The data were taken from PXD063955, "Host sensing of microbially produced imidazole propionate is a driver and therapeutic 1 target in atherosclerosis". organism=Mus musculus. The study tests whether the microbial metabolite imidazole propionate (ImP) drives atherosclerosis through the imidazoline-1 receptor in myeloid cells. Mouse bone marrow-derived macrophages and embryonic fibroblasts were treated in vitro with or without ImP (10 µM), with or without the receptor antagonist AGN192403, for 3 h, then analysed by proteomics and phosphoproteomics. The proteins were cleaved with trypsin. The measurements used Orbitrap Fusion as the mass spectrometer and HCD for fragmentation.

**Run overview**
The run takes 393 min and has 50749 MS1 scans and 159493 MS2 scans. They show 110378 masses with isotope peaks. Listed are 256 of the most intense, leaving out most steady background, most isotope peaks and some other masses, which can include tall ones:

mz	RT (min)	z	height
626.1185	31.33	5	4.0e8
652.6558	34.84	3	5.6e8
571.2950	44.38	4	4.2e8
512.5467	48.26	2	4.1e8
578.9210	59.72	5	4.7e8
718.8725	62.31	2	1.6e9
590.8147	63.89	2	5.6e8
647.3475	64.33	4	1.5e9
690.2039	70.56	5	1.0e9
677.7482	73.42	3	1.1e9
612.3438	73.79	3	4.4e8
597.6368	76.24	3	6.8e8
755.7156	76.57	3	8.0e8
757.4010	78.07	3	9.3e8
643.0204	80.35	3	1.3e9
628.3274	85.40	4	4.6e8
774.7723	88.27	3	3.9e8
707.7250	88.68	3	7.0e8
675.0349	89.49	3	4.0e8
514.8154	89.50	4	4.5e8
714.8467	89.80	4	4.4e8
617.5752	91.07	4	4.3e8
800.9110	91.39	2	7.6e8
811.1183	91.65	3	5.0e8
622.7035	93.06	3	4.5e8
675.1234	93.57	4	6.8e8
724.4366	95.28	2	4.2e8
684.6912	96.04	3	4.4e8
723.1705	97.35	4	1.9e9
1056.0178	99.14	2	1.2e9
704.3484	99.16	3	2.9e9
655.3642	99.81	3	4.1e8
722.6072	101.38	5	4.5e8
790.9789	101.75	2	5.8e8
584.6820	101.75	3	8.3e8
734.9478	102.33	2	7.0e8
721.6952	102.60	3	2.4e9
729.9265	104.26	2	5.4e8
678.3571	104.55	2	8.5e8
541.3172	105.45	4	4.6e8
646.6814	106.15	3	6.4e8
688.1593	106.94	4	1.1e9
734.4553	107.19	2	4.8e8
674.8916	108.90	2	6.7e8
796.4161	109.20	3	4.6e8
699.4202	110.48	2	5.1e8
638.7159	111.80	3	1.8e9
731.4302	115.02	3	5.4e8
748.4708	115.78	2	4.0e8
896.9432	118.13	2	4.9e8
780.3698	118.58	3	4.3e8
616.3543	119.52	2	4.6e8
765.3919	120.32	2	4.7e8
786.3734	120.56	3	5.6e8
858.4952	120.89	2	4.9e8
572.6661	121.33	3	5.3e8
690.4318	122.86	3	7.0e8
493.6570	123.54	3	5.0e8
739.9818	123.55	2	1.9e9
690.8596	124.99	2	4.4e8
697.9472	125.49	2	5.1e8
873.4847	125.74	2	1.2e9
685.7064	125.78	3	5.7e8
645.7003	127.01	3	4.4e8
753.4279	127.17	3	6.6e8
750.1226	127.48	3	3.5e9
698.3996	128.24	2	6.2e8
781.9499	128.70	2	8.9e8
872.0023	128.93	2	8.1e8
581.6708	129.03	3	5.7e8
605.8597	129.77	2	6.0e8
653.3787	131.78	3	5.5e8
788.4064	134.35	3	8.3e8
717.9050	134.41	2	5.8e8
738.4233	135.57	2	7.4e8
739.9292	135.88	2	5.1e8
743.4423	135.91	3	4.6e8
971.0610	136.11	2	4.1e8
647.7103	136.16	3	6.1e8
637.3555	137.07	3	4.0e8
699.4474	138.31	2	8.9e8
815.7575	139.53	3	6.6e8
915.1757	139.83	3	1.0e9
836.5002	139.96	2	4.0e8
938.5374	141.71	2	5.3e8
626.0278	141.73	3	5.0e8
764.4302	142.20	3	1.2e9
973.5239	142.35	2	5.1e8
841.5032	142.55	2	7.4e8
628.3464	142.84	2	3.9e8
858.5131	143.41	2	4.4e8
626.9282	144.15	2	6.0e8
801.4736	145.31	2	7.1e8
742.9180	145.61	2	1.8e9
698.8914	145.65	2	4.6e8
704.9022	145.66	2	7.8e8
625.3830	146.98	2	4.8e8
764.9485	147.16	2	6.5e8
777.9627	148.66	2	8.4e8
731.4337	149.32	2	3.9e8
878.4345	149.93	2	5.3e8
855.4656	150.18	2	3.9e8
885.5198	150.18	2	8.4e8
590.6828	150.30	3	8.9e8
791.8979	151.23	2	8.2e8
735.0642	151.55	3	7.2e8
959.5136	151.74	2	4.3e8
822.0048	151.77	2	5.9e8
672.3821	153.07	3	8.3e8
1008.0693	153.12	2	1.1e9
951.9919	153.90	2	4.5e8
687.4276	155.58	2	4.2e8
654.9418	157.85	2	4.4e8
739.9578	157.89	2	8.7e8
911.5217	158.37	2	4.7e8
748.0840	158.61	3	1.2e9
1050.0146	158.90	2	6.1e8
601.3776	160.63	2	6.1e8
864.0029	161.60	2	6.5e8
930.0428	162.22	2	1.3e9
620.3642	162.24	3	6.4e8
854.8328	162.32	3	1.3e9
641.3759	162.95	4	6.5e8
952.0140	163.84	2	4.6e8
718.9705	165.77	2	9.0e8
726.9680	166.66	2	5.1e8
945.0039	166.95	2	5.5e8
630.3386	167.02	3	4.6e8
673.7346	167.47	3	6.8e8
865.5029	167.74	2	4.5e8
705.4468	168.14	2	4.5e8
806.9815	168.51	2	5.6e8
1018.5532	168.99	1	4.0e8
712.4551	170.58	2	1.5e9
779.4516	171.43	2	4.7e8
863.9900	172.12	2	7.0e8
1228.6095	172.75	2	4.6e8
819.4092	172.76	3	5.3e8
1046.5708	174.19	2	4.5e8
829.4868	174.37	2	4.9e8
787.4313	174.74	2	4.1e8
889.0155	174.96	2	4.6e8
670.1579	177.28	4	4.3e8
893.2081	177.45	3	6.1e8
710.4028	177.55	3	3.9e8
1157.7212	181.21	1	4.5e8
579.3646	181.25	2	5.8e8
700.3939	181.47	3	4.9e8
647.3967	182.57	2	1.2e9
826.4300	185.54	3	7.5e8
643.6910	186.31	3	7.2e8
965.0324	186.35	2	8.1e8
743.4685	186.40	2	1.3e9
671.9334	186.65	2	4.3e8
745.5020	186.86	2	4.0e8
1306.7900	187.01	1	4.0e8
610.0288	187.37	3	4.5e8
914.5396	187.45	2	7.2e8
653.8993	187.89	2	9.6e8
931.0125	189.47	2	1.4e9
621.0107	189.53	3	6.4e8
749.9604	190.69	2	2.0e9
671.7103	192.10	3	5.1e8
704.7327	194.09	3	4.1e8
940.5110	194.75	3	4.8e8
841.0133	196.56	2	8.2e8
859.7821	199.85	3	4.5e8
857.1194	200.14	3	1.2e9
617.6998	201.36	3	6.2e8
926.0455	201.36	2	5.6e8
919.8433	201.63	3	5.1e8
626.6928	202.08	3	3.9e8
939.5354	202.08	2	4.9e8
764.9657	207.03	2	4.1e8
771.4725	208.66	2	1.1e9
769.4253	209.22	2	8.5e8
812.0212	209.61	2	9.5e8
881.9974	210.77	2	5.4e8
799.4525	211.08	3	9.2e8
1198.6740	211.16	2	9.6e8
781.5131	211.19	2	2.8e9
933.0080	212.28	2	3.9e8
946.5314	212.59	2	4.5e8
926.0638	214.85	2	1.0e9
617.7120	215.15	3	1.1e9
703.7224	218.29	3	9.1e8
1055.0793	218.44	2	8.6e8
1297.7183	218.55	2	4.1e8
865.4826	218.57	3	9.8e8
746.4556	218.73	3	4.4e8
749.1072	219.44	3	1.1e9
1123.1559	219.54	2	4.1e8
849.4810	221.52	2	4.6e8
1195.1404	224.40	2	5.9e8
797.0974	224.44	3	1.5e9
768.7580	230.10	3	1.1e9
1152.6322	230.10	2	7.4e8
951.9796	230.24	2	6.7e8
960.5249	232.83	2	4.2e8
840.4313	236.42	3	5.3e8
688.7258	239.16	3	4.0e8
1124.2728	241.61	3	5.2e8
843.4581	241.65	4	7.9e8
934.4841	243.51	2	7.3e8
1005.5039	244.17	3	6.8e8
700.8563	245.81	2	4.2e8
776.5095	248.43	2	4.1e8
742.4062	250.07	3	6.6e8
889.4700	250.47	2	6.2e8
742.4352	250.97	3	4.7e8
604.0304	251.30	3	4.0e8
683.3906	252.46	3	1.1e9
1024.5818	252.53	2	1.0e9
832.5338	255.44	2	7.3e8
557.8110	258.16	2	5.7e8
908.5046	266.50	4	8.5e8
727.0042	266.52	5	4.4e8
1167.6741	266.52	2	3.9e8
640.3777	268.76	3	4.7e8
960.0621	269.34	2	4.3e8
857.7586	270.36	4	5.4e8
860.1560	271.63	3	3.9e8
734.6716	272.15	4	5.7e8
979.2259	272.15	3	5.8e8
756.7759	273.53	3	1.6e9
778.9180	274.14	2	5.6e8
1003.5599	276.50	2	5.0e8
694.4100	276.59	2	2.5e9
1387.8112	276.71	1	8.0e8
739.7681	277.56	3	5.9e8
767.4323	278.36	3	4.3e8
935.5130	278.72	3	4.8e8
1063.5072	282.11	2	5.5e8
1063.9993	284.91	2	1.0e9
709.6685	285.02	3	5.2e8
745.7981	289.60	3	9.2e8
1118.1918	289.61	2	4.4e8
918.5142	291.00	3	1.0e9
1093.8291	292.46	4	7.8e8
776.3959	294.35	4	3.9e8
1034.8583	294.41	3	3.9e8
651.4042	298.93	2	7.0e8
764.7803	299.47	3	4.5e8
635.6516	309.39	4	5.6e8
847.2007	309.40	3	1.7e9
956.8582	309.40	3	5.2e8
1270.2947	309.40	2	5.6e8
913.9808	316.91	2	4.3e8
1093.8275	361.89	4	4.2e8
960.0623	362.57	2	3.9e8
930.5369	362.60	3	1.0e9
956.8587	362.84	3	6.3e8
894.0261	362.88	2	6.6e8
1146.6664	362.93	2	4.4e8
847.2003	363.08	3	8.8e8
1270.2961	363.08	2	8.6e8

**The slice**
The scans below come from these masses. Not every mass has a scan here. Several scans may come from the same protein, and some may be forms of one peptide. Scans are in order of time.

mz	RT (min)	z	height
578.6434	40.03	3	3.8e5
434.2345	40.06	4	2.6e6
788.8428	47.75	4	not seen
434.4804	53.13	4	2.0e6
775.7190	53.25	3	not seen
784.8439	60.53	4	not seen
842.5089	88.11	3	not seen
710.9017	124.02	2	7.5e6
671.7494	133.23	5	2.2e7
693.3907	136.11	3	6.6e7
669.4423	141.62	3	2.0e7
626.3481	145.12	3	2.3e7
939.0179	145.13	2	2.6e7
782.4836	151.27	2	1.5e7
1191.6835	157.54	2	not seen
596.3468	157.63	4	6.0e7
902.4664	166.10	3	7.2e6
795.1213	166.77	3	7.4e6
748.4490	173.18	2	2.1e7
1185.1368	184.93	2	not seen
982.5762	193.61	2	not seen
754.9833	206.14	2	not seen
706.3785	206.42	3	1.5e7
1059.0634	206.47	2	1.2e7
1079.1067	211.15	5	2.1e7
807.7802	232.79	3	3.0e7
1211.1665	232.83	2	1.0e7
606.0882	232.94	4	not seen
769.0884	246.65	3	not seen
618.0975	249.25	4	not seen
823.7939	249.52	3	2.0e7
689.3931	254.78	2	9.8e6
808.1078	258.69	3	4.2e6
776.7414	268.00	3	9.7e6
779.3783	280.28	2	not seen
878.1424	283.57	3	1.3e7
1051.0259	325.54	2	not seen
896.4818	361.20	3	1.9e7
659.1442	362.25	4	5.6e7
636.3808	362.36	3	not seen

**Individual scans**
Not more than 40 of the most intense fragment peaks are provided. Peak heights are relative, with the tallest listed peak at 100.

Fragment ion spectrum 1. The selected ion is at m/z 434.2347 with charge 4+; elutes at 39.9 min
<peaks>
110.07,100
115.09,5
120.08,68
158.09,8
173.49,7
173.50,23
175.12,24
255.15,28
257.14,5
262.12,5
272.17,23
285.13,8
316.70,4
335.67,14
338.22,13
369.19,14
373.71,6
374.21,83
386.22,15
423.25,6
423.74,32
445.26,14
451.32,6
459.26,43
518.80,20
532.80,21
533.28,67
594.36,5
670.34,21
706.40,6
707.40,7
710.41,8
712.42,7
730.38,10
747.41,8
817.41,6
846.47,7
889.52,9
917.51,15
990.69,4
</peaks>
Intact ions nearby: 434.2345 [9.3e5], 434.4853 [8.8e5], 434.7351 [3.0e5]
Call: (tmtpro)-RGNDVAFHFNPR
Match probability: 0.99
Also possible: none close
Protein: Galectin-3 (Lgals3, P16110)
Explained peaks:
110.07  H immonium
120.08  F immonium
158.09  y1-NH3
175.12  y1
255.15  y2-NH3
257.14  int FH-CO
262.12  int FN
272.17  y2
285.13  int FH
316.70  b3++
335.67  y5++
369.19  y3-NH3
374.21  b4++
386.22  y3
423.74  b5++
459.26  b6++
532.80  b7++
533.28  y4
670.34  y5
730.38  b4-NH3
747.41  b4
817.41  y6
846.47  b5
889.52  a6
917.51  b6

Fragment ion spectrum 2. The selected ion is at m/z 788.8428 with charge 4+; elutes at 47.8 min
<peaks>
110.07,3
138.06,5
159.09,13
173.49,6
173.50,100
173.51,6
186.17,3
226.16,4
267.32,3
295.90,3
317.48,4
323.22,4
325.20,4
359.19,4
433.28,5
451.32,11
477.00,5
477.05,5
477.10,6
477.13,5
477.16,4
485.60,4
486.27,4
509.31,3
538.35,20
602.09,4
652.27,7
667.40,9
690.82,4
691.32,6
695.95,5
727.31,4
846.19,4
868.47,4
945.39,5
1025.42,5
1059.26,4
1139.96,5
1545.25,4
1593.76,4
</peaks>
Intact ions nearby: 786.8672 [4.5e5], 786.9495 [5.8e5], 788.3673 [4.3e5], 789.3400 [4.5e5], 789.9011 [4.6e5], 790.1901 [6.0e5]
Call: (tmtpro)-QHM(ox)ENEM(ox)AHYAC(cam)DC(cam)WDAESK(tmtpro)
Match probability: 0.90
Also possible: none close
Protein: Glycine--tRNA ligase (Gars1, Q9CZD3)
Explained peaks:
110.07  H immonium
159.09  W immonium
226.16  y1++
325.20  y3-H2O++
359.19  b3++
433.28  b1
451.32  y1
538.35  y2
667.40  y3

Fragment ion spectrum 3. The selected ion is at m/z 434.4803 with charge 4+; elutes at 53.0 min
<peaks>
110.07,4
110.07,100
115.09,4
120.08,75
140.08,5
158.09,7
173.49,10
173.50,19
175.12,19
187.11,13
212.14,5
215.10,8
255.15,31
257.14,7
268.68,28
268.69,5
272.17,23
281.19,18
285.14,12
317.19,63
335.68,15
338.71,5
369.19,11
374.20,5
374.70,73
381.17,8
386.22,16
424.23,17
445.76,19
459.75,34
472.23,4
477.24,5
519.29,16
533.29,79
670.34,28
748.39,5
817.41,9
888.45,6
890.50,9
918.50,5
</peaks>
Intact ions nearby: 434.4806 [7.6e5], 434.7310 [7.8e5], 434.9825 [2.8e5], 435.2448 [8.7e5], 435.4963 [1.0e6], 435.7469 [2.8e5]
Against scan 1, the neutral mass is about 0.98 Da heavier. Recurring here: scan 1's y1, y2, y3, y4, y5, y5++ and y6. Shifted by that mass, divided by the ion's charge: scan 1's b3++ to 317.19, b4 to 748.39, b4++ to 374.70, b5++ to 424.23, b6 to 918.50.
Call: (tmtpro)-RGN(deam)DVAFHFNPR
Match probability: 0.98
Also possible: none close
Protein: Galectin-3 (Lgals3, P16110)
Explained peaks:
110.07  H immonium
120.08  F immonium
158.09  y1-NH3
175.12  y1
187.11  int DV-CO
215.10  int DV
255.15  y2-NH3
257.14  int FH-CO
272.17  y2
285.14  int FH
317.19  b3++
335.68  y5++
369.19  y3-NH3
374.70  b4++
386.22  y3
424.23  b5++
459.75  b6++
533.29  y4
670.34  y5
748.39  b4
817.41  y6
888.45  y7
890.50  a6
918.50  b6

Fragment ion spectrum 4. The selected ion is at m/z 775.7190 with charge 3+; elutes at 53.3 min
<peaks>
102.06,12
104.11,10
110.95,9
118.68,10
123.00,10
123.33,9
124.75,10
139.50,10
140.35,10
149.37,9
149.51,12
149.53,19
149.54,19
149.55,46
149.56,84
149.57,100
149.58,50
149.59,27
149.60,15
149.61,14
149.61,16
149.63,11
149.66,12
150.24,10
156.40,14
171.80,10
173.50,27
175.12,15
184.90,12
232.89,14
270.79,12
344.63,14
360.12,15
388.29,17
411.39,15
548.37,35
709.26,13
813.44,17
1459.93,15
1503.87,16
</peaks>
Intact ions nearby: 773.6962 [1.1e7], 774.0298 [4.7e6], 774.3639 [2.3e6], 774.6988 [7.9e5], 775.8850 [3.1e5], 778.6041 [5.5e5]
Call: no reliable match

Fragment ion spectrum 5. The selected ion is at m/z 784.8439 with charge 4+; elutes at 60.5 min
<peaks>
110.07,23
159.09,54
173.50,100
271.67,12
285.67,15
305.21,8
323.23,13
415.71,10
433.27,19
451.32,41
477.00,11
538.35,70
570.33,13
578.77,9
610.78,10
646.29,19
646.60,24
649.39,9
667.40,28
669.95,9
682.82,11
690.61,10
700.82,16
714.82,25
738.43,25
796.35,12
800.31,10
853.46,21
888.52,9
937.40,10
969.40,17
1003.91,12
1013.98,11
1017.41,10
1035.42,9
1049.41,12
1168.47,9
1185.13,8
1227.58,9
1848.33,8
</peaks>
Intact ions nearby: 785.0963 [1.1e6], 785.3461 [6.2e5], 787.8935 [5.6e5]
Relative to scan 2, this peptide measures about 16.00 Da lighter. The peaks in common include that scan's b1, y1, y2 and y3.
Call: (tmtpro)-QHMENEM(ox)AHYAC(cam)DC(cam)WDAESK(tmtpro)
Match probability: 0.90
Also possible: (tmtpro)-QHM(ox)ENEMAHYAC(cam)DC(cam)WDAESK(tmtpro) (0.10)
Positional isomers that this scan does not fully resolve.
Protein: Glycine--tRNA ligase (Gars1, Q9CZD3)
Explained peaks (top candidate):
110.07  H immonium
159.09  W immonium
285.67  b2++
305.21  intact tag
415.71  b4++
433.27  b1
451.32  y1
538.35  y2
570.33  b2
610.78  b7++
646.29  b8++
646.60  b13+++
649.39  y3-H2O
667.40  y3
714.82  b9++
738.43  y4
796.35  b10++
800.31  b16+++
853.46  y5
969.40  b13++
1049.41  b14++
1227.58  b8-CH4SO

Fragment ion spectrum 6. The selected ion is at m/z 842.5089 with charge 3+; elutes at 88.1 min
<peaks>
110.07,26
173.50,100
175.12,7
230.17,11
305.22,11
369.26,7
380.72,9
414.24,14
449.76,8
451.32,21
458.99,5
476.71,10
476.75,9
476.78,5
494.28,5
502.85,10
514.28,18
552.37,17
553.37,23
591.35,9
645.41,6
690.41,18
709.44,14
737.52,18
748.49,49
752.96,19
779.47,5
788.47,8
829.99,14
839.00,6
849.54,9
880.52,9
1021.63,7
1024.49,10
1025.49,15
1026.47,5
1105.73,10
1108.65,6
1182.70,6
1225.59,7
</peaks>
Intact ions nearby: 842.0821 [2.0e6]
Call: (tmtpro)-K(tmtpro)PGLTPSQSATTPVTK(tmtpro)
Match probability: 0.99
Also possible: none close
Protein: CTTNBP2 N-terminal-like protein (Cttnbp2nl, Q99LJ0)
Explained peaks:
305.22  intact tag
369.26  b1++
451.32  y1
502.85  b4++
552.37  y2
553.37  b5++
645.41  b7++
709.44  b8++
737.52  b1
748.49  y4
752.96  b9++
779.47  b10-H2O++
788.47  b10++
829.99  b11-H2O++
839.00  b11++
849.54  y5
880.52  b12-H2O++
1021.63  y7
1105.73  b5
1108.65  y8

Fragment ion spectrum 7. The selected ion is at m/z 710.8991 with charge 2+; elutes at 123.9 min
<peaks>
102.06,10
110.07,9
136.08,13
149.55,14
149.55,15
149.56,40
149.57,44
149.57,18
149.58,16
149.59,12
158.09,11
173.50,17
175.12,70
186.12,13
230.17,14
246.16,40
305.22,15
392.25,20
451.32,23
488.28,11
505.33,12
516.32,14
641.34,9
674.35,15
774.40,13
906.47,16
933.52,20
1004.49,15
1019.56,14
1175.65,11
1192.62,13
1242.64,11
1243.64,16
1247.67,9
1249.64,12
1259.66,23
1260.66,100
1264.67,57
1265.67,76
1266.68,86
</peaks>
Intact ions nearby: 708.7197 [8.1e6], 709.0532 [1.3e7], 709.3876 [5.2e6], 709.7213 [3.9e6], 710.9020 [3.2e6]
Call: (tmtpro)-SILEGELEAR
Match probability: 0.99
Also possible: none close
Protein: CTTNBP2 N-terminal-like protein (Cttnbp2nl, Q99LJ0)
Explained peaks:
102.06  E immonium
158.09  y1-NH3
175.12  y1
246.16  y2
305.22  intact tag
392.25  b1
488.28  y4
505.33  b2
674.35  y6
933.52  b6
1175.65  b8

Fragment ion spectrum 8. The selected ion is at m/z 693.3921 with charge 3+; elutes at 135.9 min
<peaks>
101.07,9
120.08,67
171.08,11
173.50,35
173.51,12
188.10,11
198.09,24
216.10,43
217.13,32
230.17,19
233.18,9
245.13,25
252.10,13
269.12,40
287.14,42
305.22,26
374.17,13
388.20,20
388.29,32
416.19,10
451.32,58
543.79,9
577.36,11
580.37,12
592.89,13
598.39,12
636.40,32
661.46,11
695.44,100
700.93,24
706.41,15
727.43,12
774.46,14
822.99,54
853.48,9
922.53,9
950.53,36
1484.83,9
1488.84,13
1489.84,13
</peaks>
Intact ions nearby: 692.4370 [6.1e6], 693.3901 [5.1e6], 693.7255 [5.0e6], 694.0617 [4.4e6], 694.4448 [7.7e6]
Call: QSAFPFESGK(tmtpro)PFK(tmtpro)
Match probability: 0.99
Also possible: none close
Protein: Galectin-3 (Lgals3, P16110)
Explained peaks:
101.07  a1
120.08  F immonium
188.10  a2
198.09  b2-H2O
216.10  b2
217.13  int FP-CO
245.13  int FP
269.12  b3-H2O
287.14  b3
305.22  intact tag
374.17  int PFE
416.19  b4-H2O
451.32  y1
577.36  int SGK(tmtpro)
592.89  y5++
598.39  y2
636.40  y6++
695.44  y3
700.93  y7++
706.41  int ESGK(tmtpro)
774.46  y8++
822.99  y9++
950.53  int PFESGK(tmtpro)

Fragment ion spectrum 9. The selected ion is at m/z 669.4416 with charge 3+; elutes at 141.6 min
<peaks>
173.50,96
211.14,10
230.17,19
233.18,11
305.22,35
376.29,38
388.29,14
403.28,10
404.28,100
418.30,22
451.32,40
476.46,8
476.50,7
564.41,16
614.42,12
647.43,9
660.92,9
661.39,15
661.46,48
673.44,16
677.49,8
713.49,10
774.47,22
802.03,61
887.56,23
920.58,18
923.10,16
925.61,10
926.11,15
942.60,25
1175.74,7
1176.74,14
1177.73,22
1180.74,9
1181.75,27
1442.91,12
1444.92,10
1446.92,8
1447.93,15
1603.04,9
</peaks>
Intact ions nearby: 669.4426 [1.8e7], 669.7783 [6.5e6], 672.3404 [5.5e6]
Call: (tmtpro)-VPLVAEK(tmtpro)PLK(tmtpro)
Match probability: 0.99
Also possible: none close
Protein: Glycine--tRNA ligase (Gars1, Q9CZD3)
Explained peaks:
211.14  int PL
305.22  intact tag
376.29  a1
404.28  b1
451.32  y1
564.41  y2
614.42  b3
647.43  y6++
661.46  y3
673.44  b7++
713.49  b4
802.03  y9++
942.60  int PLVAEK(tmtpro)
1442.91  b8
1603.04  y9

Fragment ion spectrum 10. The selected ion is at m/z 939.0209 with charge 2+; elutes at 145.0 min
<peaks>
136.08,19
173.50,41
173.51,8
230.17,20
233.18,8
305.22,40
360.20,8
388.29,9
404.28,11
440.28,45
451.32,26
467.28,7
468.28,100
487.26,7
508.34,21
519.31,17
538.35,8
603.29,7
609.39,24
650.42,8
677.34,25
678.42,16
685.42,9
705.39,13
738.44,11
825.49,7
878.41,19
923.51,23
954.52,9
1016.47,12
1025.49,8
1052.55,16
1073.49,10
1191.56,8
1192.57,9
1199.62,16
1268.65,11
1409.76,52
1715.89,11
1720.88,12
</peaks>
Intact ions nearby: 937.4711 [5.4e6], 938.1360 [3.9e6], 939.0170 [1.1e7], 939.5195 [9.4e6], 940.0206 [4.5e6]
Call: (tmtpro)-YPLFEGQETGK(tmtpro)
Match probability: 0.99
Also possible: none close
Protein: Glycine--tRNA ligase (Gars1, Q9CZD3)
Explained peaks:
136.08  Y immonium
305.22  intact tag
440.28  a1
451.32  y1
468.28  b1
487.26  int PLFE
508.34  y2
609.39  y3
650.42  a3
678.42  b3
705.39  y10++
738.44  y4
825.49  b4
923.51  y6
954.52  b5
1052.55  y7
1199.62  y8
1268.65  b8
1409.76  y10

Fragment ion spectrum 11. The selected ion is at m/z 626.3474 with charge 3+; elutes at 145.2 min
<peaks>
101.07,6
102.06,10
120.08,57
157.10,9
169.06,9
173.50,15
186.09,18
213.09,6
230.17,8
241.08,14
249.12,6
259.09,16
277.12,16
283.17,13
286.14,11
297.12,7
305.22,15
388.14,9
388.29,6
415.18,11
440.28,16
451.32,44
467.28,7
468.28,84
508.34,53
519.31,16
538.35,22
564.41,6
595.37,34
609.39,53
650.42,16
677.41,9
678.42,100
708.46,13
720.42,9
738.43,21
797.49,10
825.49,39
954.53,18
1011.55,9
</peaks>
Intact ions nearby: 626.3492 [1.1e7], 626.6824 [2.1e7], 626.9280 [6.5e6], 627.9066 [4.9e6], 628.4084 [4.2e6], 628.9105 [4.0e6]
Same neutral mass as scan 10, in a different charge state and at about the same time. The peaks in common include that scan's b1, b3, b4, b5, y1, y2, y3 and y4.
Call: (tmtpro)-YPLFEGQETGK(tmtpro)
Match probability: 0.99
Also possible: none close
Protein: Glycine--tRNA ligase (Gars1, Q9CZD3)
Explained peaks:
101.07  Q immonium
102.06  E immonium
120.08  F immonium
186.09  int GQ
249.12  int FE-CO
277.12  int FE
305.22  intact tag
440.28  a1
451.32  y1
468.28  b1
508.34  y2
609.39  y3
650.42  a3
678.42  b3
720.42  y4-H2O
738.43  y4
797.49  a4
825.49  b4
954.53  b5
1011.55  b6

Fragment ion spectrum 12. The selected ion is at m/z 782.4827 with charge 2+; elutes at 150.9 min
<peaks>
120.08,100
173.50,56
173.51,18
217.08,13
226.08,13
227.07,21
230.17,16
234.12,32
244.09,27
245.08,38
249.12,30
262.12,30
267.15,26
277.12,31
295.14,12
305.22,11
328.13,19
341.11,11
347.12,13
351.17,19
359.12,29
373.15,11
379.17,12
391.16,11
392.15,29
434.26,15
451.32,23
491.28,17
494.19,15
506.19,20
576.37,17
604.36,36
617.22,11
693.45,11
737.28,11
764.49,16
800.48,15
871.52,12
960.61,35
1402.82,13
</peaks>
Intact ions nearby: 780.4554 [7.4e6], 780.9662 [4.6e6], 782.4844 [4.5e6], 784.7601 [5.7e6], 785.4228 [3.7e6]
Call: (tmtpro)-EGLPVALEK(tmtpro)
Match probability: 0.99
Also possible: none close
Protein: RNA transcription, translation and transport factor protein (RTRAF, Q9CQE8)
Explained peaks:
305.22  intact tag
434.26  b1
451.32  y1
491.28  b2
576.37  a3
604.36  b3
693.45  y3
764.49  y4
800.48  b5
871.52  b6
960.61  y6

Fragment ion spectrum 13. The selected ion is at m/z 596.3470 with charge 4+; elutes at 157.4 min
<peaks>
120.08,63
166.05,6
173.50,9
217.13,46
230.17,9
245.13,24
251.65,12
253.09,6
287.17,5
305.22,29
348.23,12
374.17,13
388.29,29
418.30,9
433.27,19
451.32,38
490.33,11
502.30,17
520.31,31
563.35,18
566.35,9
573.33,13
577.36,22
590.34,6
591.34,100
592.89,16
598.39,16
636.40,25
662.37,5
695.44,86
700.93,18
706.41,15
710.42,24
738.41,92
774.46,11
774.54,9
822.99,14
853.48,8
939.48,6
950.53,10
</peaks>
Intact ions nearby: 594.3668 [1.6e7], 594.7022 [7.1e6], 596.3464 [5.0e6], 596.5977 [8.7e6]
Compared with scan 8, the neutral mass is about 304.20 Da heavier. Shared peaks include scan 8's y1, y2, y3, y5++, y6++, y7++, y8++ and y9++. Moved by the same mass: scan 8's b2 to 520.31, b3 to 591.34.
Call: (tmtpro)-QSAFPFESGK(tmtpro)PFK(tmtpro)
Match probability: 0.99
Also possible: none close
Protein: Galectin-3 (Lgals3, P16110)
Explained peaks:
120.08  F immonium
217.13  int FP-CO
245.13  int FP
305.22  intact tag
348.23  y3++
374.17  int PFE
433.27  b1
451.32  y1
490.33  int GK(tmtpro)
502.30  b2-H2O
520.31  b2
563.35  a3
573.33  b3-H2O
577.36  int SGK(tmtpro)
591.34  b3
592.89  y5++
598.39  y2
636.40  y6++
695.44  y3
700.93  y7++
706.41  int ESGK(tmtpro)
710.42  a4
738.41  b4
774.46  y8++
822.99  y9++
950.53  int PFESGK(tmtpro)

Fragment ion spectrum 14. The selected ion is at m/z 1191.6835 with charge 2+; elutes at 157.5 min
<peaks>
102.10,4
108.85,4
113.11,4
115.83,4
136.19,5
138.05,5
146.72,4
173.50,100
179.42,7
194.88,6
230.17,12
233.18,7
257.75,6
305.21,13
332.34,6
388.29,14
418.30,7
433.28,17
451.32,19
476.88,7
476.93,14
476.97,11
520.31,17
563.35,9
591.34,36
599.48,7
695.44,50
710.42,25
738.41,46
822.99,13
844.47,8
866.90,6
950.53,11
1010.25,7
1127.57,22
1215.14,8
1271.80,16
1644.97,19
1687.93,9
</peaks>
Same neutral mass as scan 13, at another charge and at about the same time. Shared peaks include that scan's b1, b2, b3, b4, y1, y3 and y9++.
Call: (tmtpro)-QSAFPFESGK(tmtpro)PFK(tmtpro)
Match probability: 0.99
Also possible: none close
Protein: Galectin-3 (Lgals3, P16110)
Explained peaks:
305.21  intact tag
433.28  b1
451.32  y1
520.31  b2
563.35  a3
591.34  b3
695.44  y3
710.42  a4
738.41  b4
822.99  y9++
844.47  b10++
950.53  int PFESGK(tmtpro)
1271.80  y6
1644.97  y9
1687.93  b10

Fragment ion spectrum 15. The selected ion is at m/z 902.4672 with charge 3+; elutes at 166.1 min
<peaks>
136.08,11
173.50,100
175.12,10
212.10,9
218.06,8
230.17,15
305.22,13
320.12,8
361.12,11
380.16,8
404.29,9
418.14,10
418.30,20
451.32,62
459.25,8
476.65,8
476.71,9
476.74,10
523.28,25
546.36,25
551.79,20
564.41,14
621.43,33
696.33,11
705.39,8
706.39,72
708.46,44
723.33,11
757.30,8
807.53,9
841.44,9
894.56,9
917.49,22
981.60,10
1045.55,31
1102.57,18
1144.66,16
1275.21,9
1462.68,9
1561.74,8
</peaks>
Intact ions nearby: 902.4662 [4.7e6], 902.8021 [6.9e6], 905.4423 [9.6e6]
Call: (tmtpro)-IQC(cam)PNQGC(cam)EAVYSSVSGLK(tmtpro)
Match probability: 0.99
Also possible: none close
Protein: Zinc finger protein 512 (Znf512, Q69Z99)
Explained peaks:
136.08  Y immonium
212.10  int PN
218.06  int GC(cam)
305.22  intact tag
361.12  int C(cam)EA
418.14  int GC(cam)EA
418.30  b1
451.32  y1
546.36  b2
564.41  y2
621.43  y3
706.39  b3
708.46  y4
807.53  y5
894.56  y6
917.49  b5
981.60  y7
1045.55  b6
1102.57  b7
1144.66  y8
1462.68  b10
1561.74  b11

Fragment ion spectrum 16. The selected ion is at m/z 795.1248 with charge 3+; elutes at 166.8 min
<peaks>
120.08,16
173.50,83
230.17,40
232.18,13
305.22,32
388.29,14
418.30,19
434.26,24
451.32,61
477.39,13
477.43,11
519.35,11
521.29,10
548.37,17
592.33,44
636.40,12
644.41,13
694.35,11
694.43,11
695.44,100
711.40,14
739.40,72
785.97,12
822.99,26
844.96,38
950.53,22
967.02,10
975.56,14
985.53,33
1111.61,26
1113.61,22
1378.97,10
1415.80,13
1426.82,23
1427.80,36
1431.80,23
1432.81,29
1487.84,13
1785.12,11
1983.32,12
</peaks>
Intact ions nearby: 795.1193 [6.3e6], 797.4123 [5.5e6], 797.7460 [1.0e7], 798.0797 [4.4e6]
Relative to scan 13, the neutral mass is about 0.99 Da heavier. The peaks in common include that scan's y1, y3, y6++ and y9++. Shifted by that mass: scan 13's b1 to 434.26, b2 to 521.29, b3 to 592.33, b4 to 739.40.
Call: (tmtpro)-Q(deam)SAFPFESGK(tmtpro)PFK(tmtpro)
Match probability: 0.99
Also possible: none close
Protein: Galectin-3 (Lgals3, P16110)
Explained peaks:
120.08  F immonium
305.22  intact tag
434.26  b1
451.32  y1
521.29  b2
592.33  b3
636.40  y6++
695.44  y3
711.40  a4
739.40  b4
822.99  y9++
844.96  b10++
950.53  int PFESGK(tmtpro)
967.02  b12++
975.56  y12++

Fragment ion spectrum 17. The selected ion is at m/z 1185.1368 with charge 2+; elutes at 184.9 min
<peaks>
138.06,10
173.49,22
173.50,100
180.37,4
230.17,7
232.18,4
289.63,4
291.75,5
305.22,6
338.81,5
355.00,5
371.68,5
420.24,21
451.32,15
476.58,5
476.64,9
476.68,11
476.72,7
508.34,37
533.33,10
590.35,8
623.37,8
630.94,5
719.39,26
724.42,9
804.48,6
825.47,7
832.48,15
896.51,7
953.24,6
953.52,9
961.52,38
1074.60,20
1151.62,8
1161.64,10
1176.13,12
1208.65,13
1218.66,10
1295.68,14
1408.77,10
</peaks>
Call: (tmtpro)-DLGELELSGPTGATTDGK(tmtpro)
Match probability: 0.99
Also possible: none close
Protein: Translation machinery-associated protein 16 (Tma16, Q9CR02)
Explained peaks:
305.22  intact tag
420.24  b1
451.32  y1
508.34  y2
533.33  b2
590.35  b3
623.37  y3
719.39  b4
724.42  y4
804.48  a5
825.47  y5
832.48  b5
896.51  y6
953.52  y7
961.52  b6
1074.60  b7
1151.62  y9
1161.64  b8
1176.13  p-H2O++
1208.65  y10
1218.66  b9
1295.68  y11
1408.77  y12

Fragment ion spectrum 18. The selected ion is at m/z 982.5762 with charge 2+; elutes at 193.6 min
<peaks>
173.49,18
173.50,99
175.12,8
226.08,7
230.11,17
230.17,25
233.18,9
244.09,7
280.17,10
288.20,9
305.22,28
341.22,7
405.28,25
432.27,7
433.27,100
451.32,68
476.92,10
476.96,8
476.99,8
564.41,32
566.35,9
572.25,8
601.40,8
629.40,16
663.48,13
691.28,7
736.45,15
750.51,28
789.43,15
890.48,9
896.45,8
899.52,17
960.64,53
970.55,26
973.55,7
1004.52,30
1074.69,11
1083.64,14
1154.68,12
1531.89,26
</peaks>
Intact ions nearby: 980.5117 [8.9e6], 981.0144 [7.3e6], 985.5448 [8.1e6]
Call: (tmtpro)-QPVC(cam)TNPLSVLK(tmtpro)
Match probability: 0.99
Also possible: none close
Protein: CTTNBP2 N-terminal-like protein (Cttnbp2nl, Q99LJ0)
Explained peaks:
305.22  intact tag
405.28  a1
433.27  b1
451.32  y1
564.41  y2
572.25  int PVC(cam)TN
601.40  a3
629.40  b3
663.48  y3
750.51  y4
789.43  b4
890.48  b5
960.64  y6
1004.52  b6
1074.69  y7
1531.89  y11

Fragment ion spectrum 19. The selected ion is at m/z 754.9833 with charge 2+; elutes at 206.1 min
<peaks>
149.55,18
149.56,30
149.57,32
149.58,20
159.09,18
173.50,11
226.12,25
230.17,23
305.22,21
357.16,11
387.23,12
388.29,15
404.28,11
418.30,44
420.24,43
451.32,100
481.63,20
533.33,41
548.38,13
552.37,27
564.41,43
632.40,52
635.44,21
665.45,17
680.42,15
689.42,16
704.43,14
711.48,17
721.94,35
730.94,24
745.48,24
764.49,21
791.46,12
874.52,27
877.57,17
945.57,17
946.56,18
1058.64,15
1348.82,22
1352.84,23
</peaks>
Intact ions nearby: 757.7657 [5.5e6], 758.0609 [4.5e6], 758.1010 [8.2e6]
Call: (tmtpro)-DLVIEALK(tmtpro)
Match probability: 0.99
Also possible: none close
Protein: CTTNBP2 N-terminal-like protein (Cttnbp2nl, Q99LJ0)
Explained peaks:
305.22  intact tag
420.24  b1
451.32  y1
533.33  b2
564.41  y2
632.40  b3
635.44  y3
745.48  b4
764.49  y4
874.52  b5
877.57  y5
945.57  b6
946.56  b6 iso1
1058.64  b7

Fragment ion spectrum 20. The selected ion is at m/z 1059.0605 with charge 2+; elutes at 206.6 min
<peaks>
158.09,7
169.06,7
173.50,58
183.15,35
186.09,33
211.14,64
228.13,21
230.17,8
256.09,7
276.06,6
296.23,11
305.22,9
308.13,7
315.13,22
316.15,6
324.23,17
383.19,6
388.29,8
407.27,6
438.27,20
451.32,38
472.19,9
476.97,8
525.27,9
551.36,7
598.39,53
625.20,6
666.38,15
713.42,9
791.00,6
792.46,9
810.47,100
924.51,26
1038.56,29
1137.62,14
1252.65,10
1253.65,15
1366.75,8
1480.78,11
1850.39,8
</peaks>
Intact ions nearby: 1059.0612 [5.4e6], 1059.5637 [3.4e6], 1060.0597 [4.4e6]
Call: NAEPLINLDVNNPDFK(tmtpro)
Match probability: 0.99
Also possible: none close
Protein: RNA transcription, translation and transport factor protein (RTRAF, Q9CQE8)
Explained peaks:
158.09  a2
169.06  b2-NH3
183.15  int PL-CO
186.09  b2
211.14  int PL
228.13  int IN
305.22  intact tag
315.13  b3
324.23  int PLI
438.27  int PLIN
451.32  y1
525.27  b5
551.36  int PLINL
598.39  y2
666.38  int PLINLD
713.42  y3
792.46  y4-H2O
810.47  y4
924.51  y5
1038.56  y6
1137.62  y7
1252.65  y8
1253.65  y8 iso1

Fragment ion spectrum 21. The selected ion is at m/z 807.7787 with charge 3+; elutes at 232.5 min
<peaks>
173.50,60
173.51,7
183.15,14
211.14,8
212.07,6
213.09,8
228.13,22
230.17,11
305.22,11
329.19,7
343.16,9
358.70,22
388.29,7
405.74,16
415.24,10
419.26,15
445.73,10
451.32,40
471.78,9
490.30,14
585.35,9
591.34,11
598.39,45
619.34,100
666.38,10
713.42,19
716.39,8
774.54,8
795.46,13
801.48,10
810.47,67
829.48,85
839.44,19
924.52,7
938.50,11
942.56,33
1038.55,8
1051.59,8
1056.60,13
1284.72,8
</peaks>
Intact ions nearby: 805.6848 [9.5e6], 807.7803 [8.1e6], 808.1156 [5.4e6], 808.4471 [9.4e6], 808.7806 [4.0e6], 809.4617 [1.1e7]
Against scan 20, the neutral mass is about 304.21 Da heavier. Shared peaks include that scan's y1, y2, y3, y4, y5 and y6. Shifted by that mass: scan 20's b2 to 490.30, b3 to 619.34, b5 to 829.48.
Call: (tmtpro)-NAEPLINLDVNNPDFK(tmtpro)
Match probability: 0.99
Also possible: none close
Protein: RNA transcription, translation and transport factor protein (RTRAF, Q9CQE8)
Explained peaks:
183.15  int PL-CO
211.14  int PL
213.09  int PD
228.13  int IN
305.22  intact tag
343.16  int NLD
405.74  y4++
419.26  b1
451.32  y1
490.30  b2
591.34  a3
598.39  y2
619.34  b3
666.38  int PLINLD
713.42  y3
716.39  b4
801.48  a5
810.47  y4
829.48  b5
924.52  y5
942.56  b6
1038.55  y6
1056.60  b7
1284.72  b9

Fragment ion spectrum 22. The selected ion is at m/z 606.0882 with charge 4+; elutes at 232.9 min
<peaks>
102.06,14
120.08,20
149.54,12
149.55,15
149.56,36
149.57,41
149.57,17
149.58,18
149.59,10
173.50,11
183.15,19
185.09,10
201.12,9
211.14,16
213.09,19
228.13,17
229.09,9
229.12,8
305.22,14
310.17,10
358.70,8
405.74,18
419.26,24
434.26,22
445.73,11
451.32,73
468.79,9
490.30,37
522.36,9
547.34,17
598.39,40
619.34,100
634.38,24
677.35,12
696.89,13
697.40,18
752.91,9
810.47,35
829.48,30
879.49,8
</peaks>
The same neutral mass as scan 21, at another charge and at about the same time. Recurring here: that scan's b1, b2, b3, b5, y1, y2, y4 and y4++.
Call: (tmtpro)-NAEPLINLDVNNPDFK(tmtpro)
Match probability: 0.90
Also possible: none close
Protein: RNA transcription, translation and transport factor protein (RTRAF, Q9CQE8)
Explained peaks:
102.06  E immonium
120.08  F immonium
183.15  int PL-CO
185.09  int PD-CO
201.12  int LD-CO
211.14  int PL
213.09  int PD
228.13  int IN
229.09  int NN
229.12  int LD
305.22  intact tag
405.74  y4++
419.26  b1
451.32  y1
490.30  b2
598.39  y2
619.34  b3
810.47  y4
829.48  b5

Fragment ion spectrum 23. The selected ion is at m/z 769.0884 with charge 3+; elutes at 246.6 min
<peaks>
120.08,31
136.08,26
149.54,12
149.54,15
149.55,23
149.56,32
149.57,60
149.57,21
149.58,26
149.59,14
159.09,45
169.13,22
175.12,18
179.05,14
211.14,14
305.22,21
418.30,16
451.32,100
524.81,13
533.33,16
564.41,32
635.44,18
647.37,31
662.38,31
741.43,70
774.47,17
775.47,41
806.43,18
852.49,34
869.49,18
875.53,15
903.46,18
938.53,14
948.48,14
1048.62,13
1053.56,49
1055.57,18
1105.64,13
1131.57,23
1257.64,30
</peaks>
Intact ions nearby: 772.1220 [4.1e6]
Call: (tmtpro)-GGVSGLYDFGPVGC(cam)ALK(tmtpro)
Match probability: 0.99
Also possible: none close
Protein: Glycine--tRNA ligase (Gars1, Q9CZD3)
Explained peaks:
120.08  F immonium
136.08  Y immonium
305.22  intact tag
451.32  y1
524.81  y7++
564.41  y2
635.44  y3
662.38  b5
775.47  b6
852.49  y5
938.53  b7
1048.62  y7
1053.56  b8
1105.64  y8
1257.64  b10

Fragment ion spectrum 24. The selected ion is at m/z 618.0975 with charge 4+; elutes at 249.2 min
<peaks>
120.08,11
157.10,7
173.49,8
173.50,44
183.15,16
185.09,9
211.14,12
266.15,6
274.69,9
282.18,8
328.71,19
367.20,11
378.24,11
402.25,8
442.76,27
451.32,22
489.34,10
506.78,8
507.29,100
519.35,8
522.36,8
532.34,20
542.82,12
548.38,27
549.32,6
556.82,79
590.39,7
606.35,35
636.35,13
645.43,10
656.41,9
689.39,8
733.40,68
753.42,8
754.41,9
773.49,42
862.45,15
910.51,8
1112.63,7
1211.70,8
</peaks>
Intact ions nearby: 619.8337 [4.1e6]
Call: (tmtpro)-TLHVEEVVPSVIEPSFGLGR
Match probability: 0.99
Also possible: none close
Protein: Glycine--tRNA ligase (Gars1, Q9CZD3)
Explained peaks:
120.08  F immonium
157.10  int PS-CO
185.09  int PS
328.71  b3++
367.20  y7++
378.24  b4++
402.25  y4
442.76  b5++
507.29  b6++
519.35  b2
549.32  y5
556.82  b7++
606.35  b8++
636.35  y6
656.41  b3
689.39  b10-H2O++
733.40  y7
862.45  y8
1112.63  b7
1211.70  b8

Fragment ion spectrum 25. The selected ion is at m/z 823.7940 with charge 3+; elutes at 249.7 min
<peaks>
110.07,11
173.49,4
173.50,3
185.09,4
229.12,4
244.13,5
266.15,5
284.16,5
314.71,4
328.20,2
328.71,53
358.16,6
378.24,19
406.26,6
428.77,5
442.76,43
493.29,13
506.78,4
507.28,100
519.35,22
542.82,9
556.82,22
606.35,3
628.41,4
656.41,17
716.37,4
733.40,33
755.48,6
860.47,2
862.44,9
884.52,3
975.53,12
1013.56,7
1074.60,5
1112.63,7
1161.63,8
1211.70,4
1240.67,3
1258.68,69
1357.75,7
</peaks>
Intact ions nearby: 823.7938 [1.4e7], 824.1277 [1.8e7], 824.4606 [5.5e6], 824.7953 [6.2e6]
Same neutral mass as scan 24, in a different charge state and at about the same time. The peaks in common include that scan's b5++, b6++, b7, b7++, b8, b8++, y7 and y8.
Call: (tmtpro)-TLHVEEVVPSVIEPSFGLGR
Match probability: 0.99
Also possible: none close
Protein: Glycine--tRNA ligase (Gars1, Q9CZD3)
Explained peaks:
110.07  H immonium
185.09  int PS
229.12  int VE
266.15  int VPS-H2O
284.16  int VPS
328.71  b3++
358.16  int VEE
378.24  b4++
406.26  b1
442.76  b5++
507.28  b6++
519.35  b2
556.82  b7++
606.35  b8++
628.41  a3
656.41  b3
716.37  y7-NH3
733.40  y7
755.48  b4
862.44  y8
884.52  b5
975.53  y9
1013.56  b6
1074.60  y10
1112.63  b7
1161.63  y11
1211.70  b8
1240.67  y12-H2O
1258.68  y12
1357.75  y13

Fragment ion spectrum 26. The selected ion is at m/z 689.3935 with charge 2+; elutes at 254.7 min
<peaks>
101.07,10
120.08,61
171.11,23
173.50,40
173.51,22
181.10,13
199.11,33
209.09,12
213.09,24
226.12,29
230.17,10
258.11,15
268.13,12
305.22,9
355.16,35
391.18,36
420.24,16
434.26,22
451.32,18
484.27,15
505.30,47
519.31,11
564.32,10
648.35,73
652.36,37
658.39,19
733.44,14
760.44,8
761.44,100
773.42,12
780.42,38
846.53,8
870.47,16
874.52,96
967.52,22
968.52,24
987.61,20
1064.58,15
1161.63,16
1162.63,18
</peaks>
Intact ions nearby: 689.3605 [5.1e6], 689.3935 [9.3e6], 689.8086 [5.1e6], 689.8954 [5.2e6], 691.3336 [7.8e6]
Call: (tmtpro)-DVEILLPTSS
Match probability: 0.99
Also possible: none close
Protein: CTTNBP2 N-terminal-like protein (Cttnbp2nl, Q99LJ0)
Explained peaks:
305.22  intact tag
391.18  y4
420.24  b1
519.31  b2
648.35  b3
733.44  a4
761.44  b4
846.53  a5
874.52  b5
987.61  b6

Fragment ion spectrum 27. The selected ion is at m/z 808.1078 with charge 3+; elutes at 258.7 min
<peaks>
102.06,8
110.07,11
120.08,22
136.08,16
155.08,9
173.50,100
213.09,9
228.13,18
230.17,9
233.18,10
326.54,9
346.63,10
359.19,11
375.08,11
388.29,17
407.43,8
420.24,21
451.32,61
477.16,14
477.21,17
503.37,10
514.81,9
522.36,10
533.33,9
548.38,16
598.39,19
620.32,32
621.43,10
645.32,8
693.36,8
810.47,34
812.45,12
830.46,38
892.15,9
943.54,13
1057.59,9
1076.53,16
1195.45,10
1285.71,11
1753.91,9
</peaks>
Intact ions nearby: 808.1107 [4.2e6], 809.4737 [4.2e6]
Relative to scan 22, this peptide measures about 0.98 Da heavier. Recurring here: that scan's y1, y2 and y4. Moved by the same mass: scan 22's b1 to 420.24, b3 to 620.32, b5 to 830.46.
Call: (tmtpro)-N(deam)AEPLINLDVNNPDFK(tmtpro)
Match probability: 0.99
Also possible: none close
Protein: RNA transcription, translation and transport factor protein (RTRAF, Q9CQE8)
Explained peaks:
102.06  E immonium
120.08  F immonium
420.24  b1
451.32  y1
598.39  y2
620.32  b3
810.47  y4
812.45  b5-H2O
830.46  b5
943.54  b6
1057.59  b7
1285.71  b9

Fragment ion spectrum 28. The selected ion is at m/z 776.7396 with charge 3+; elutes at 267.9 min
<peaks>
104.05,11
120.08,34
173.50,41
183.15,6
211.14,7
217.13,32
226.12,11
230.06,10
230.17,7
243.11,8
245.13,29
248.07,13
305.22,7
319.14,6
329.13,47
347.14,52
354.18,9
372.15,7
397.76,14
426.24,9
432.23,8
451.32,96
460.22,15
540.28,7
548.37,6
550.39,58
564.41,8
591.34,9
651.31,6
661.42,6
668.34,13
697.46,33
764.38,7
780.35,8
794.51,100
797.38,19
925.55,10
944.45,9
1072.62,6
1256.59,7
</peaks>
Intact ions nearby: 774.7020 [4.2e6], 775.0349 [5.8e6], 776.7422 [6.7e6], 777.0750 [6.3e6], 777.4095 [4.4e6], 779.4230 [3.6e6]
Call: C(cam)SVLPLSQNQEFMPFVK(tmtpro)
Match probability: 0.99
Also possible: none close
Protein: Glycine--tRNA ligase (Gars1, Q9CZD3)
Explained peaks:
104.05  M immonium
120.08  F immonium
183.15  int LP-CO
211.14  int LP
217.13  int PF-CO
230.06  b2-H2O
243.11  int QN
245.13  int PF
248.07  b2
305.22  intact tag
319.14  a3
329.13  b3-H2O
347.14  b3
372.15  int NQE
397.76  y4++
426.24  int PLSQ
432.23  a4
451.32  y1
460.22  b4
540.28  int PLSQN
550.39  y2
668.34  int PLSQNQ
697.46  y3
794.51  y4
925.55  y5
1072.62  y6
1256.59  b11

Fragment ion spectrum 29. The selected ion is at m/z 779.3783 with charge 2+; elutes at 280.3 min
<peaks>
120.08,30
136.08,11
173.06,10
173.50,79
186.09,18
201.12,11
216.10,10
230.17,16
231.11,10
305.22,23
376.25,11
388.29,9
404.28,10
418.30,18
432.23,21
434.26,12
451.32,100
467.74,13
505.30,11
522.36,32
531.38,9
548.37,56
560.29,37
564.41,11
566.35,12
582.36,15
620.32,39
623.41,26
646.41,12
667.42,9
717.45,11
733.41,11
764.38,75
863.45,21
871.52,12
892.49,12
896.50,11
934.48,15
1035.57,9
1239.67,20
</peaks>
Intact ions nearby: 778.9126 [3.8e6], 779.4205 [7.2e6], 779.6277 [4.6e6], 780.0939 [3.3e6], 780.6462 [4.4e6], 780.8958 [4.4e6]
Call: no peptide assigned

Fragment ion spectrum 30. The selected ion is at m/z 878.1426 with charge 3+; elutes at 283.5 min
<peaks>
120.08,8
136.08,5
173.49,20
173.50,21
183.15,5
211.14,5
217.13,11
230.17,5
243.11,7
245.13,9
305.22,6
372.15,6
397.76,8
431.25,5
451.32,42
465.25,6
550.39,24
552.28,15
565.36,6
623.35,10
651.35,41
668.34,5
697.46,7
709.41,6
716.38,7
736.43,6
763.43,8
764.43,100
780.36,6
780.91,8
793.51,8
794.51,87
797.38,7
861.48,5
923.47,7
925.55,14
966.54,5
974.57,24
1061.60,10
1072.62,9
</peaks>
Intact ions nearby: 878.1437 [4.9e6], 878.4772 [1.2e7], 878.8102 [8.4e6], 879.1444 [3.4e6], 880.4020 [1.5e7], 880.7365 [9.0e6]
Against scan 28, this peptide measures about 304.21 Da heavier. Recurring here: scan 28's y1, y2, y3, y4, y4++, y5 and y6. Shifted by that mass: scan 28's b2 to 552.28, b3 to 651.35, b4 to 764.43.
Call: (tmtpro)-C(cam)SVLPLSQNQEFMPFVK(tmtpro)
Match probability: 0.99
Also possible: none close
Protein: Glycine--tRNA ligase (Gars1, Q9CZD3)
Explained peaks:
120.08  F immonium
183.15  int LP-CO
211.14  int LP
217.13  int PF-CO
243.11  int QN
245.13  int PF
305.22  intact tag
372.15  int NQE
397.76  y4++
451.32  y1
465.25  b1
550.39  y2
552.28  b2
623.35  a3
651.35  b3
668.34  int PLSQNQ
697.46  y3
736.43  a4
764.43  b4
794.51  y4
861.48  b5
925.55  y5
974.57  b6
1061.60  b7
1072.62  y6

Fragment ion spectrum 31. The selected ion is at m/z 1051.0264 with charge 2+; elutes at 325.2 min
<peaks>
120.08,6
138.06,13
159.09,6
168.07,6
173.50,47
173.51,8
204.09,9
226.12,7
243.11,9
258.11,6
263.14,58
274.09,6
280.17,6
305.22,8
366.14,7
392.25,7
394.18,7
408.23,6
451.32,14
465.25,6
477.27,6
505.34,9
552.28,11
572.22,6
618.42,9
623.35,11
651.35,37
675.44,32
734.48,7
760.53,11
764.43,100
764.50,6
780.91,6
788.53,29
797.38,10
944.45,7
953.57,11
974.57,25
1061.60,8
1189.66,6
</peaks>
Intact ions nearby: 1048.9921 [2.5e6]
Against scan 30, the neutral mass is about 531.37 Da lighter. The peaks in common include that scan's b1, b2, b3, b4, b6 and b7. Moved by the same mass: that scan's y4 to 263.14 (y2 here), y5 to 394.18 (y3 here).
Call: (tmtpro)-C(cam)SVLPLSQNQEFMPF
Match probability: 0.99
Also possible: none close
Protein: Glycine--tRNA ligase (Gars1, Q9CZD3)
Explained peaks:
120.08  F immonium
243.11  int QN
258.11  int QE
263.14  y2
305.22  intact tag
394.18  y3
465.25  b1
552.28  b2
623.35  a3
651.35  b3
764.43  b4
974.57  b6
1061.60  b7
1189.66  b8

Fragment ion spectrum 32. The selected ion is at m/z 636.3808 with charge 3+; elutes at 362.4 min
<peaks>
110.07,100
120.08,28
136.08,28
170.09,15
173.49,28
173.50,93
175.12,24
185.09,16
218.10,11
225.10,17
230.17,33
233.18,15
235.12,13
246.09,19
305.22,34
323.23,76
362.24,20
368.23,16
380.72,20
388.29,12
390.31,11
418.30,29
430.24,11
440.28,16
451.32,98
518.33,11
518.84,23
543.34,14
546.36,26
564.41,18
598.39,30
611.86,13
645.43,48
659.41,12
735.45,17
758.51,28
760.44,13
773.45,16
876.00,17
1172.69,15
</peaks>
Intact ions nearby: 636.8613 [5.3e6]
Call: (tmtpro)-IQVLVEADHFK(tmtpro)
Match probability: 0.99
Also possible: none close
Protein: Galectin-3 (Lgals3, P16110)
Explained peaks:
110.07  H immonium
120.08  F immonium
305.22  intact tag
368.23  y3++
390.31  a1
418.30  b1
451.32  y1
546.36  b2
598.39  y2
645.43  b3
735.45  y3
758.51  b4
1172.69  b8

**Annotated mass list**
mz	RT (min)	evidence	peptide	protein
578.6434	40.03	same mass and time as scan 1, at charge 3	(tmtpro)-RGNDVAFHFNPR	Lgals3
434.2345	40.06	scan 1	(tmtpro)-RGNDVAFHFNPR	Lgals3
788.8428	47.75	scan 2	(tmtpro)-QHM(ox)ENEM(ox)AHYAC(cam)DC(cam)WDAESK(tmtpro)	Gars1
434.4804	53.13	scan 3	(tmtpro)-RGN(deam)DVAFHFNPR	Lgals3
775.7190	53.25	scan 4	not assigned	-
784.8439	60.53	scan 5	(tmtpro)-QHMENEM(ox)AHYAC(cam)DC(cam)WDAESK(tmtpro) (site uncertain)	Gars1
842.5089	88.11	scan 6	(tmtpro)-K(tmtpro)PGLTPSQSATTPVTK(tmtpro)	Cttnbp2nl
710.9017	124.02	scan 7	(tmtpro)-SILEGELEAR	Cttnbp2nl
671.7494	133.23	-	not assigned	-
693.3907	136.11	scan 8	QSAFPFESGK(tmtpro)PFK(tmtpro)	Lgals3
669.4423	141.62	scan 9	(tmtpro)-VPLVAEK(tmtpro)PLK(tmtpro)	Gars1
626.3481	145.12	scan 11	(tmtpro)-YPLFEGQETGK(tmtpro)	Gars1
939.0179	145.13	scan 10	(tmtpro)-YPLFEGQETGK(tmtpro)	Gars1
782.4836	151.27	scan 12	(tmtpro)-EGLPVALEK(tmtpro)	RTRAF
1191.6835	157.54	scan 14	(tmtpro)-QSAFPFESGK(tmtpro)PFK(tmtpro)	Lgals3
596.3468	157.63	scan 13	(tmtpro)-QSAFPFESGK(tmtpro)PFK(tmtpro)	Lgals3
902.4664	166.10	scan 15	(tmtpro)-IQC(cam)PNQGC(cam)EAVYSSVSGLK(tmtpro)	Znf512
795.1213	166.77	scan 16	(tmtpro)-Q(deam)SAFPFESGK(tmtpro)PFK(tmtpro)	Lgals3
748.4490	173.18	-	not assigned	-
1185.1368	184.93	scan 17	(tmtpro)-DLGELELSGPTGATTDGK(tmtpro)	Tma16
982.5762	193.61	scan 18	(tmtpro)-QPVC(cam)TNPLSVLK(tmtpro)	Cttnbp2nl
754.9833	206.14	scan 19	(tmtpro)-DLVIEALK(tmtpro)	Cttnbp2nl
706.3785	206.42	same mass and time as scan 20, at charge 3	NAEPLINLDVNNPDFK(tmtpro)	RTRAF
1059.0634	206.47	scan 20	NAEPLINLDVNNPDFK(tmtpro)	RTRAF
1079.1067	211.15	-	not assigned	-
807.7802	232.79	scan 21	(tmtpro)-NAEPLINLDVNNPDFK(tmtpro)	RTRAF
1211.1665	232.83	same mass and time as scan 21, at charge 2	(tmtpro)-NAEPLINLDVNNPDFK(tmtpro)	RTRAF
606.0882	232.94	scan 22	(tmtpro)-NAEPLINLDVNNPDFK(tmtpro)	RTRAF
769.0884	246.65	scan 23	(tmtpro)-GGVSGLYDFGPVGC(cam)ALK(tmtpro)	Gars1
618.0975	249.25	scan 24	(tmtpro)-TLHVEEVVPSVIEPSFGLGR	Gars1
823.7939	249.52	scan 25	(tmtpro)-TLHVEEVVPSVIEPSFGLGR	Gars1
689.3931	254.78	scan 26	(tmtpro)-DVEILLPTSS	Cttnbp2nl
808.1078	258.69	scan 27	(tmtpro)-N(deam)AEPLINLDVNNPDFK(tmtpro)	RTRAF
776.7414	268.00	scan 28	C(cam)SVLPLSQNQEFMPFVK(tmtpro)	Gars1
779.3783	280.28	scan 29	not assigned	-
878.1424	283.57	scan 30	(tmtpro)-C(cam)SVLPLSQNQEFMPFVK(tmtpro)	Gars1
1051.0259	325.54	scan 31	(tmtpro)-C(cam)SVLPLSQNQEFMPF	Gars1
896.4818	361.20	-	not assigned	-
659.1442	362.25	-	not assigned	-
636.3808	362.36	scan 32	(tmtpro)-IQVLVEADHFK(tmtpro)	Lgals3

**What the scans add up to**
- Scans 1, 3, 8, 13, 14, 16 and 32: 3 peptides of Galectin-3 (Lgals3, P16110). These scans cover residues 165-176 and 201-224 of its 264 residues.
- Scans 2, 5, 9, 10, 11, 23, 24, 25, 28, 30 and 31: 7 peptides of Glycine--tRNA ligase (Gars1, Q9CZD3). These scans cover residues 132-148, 421-440, 468-477, 554-573, 606-622 and 713-723 of its 729 residues.
- Scans 6, 7, 18, 19 and 26: 5 peptides of CTTNBP2 N-terminal-like protein (Cttnbp2nl, Q99LJ0). These scans cover residues 16-33, 73-84, 585-600 and 629-638 of its 638 residues.
- Scans 12, 20, 21, 22 and 27: 2 peptides of RNA transcription, translation and transport factor protein (RTRAF, Q9CQE8). These scans cover residues 116-131 and 177-185 of its 244 residues.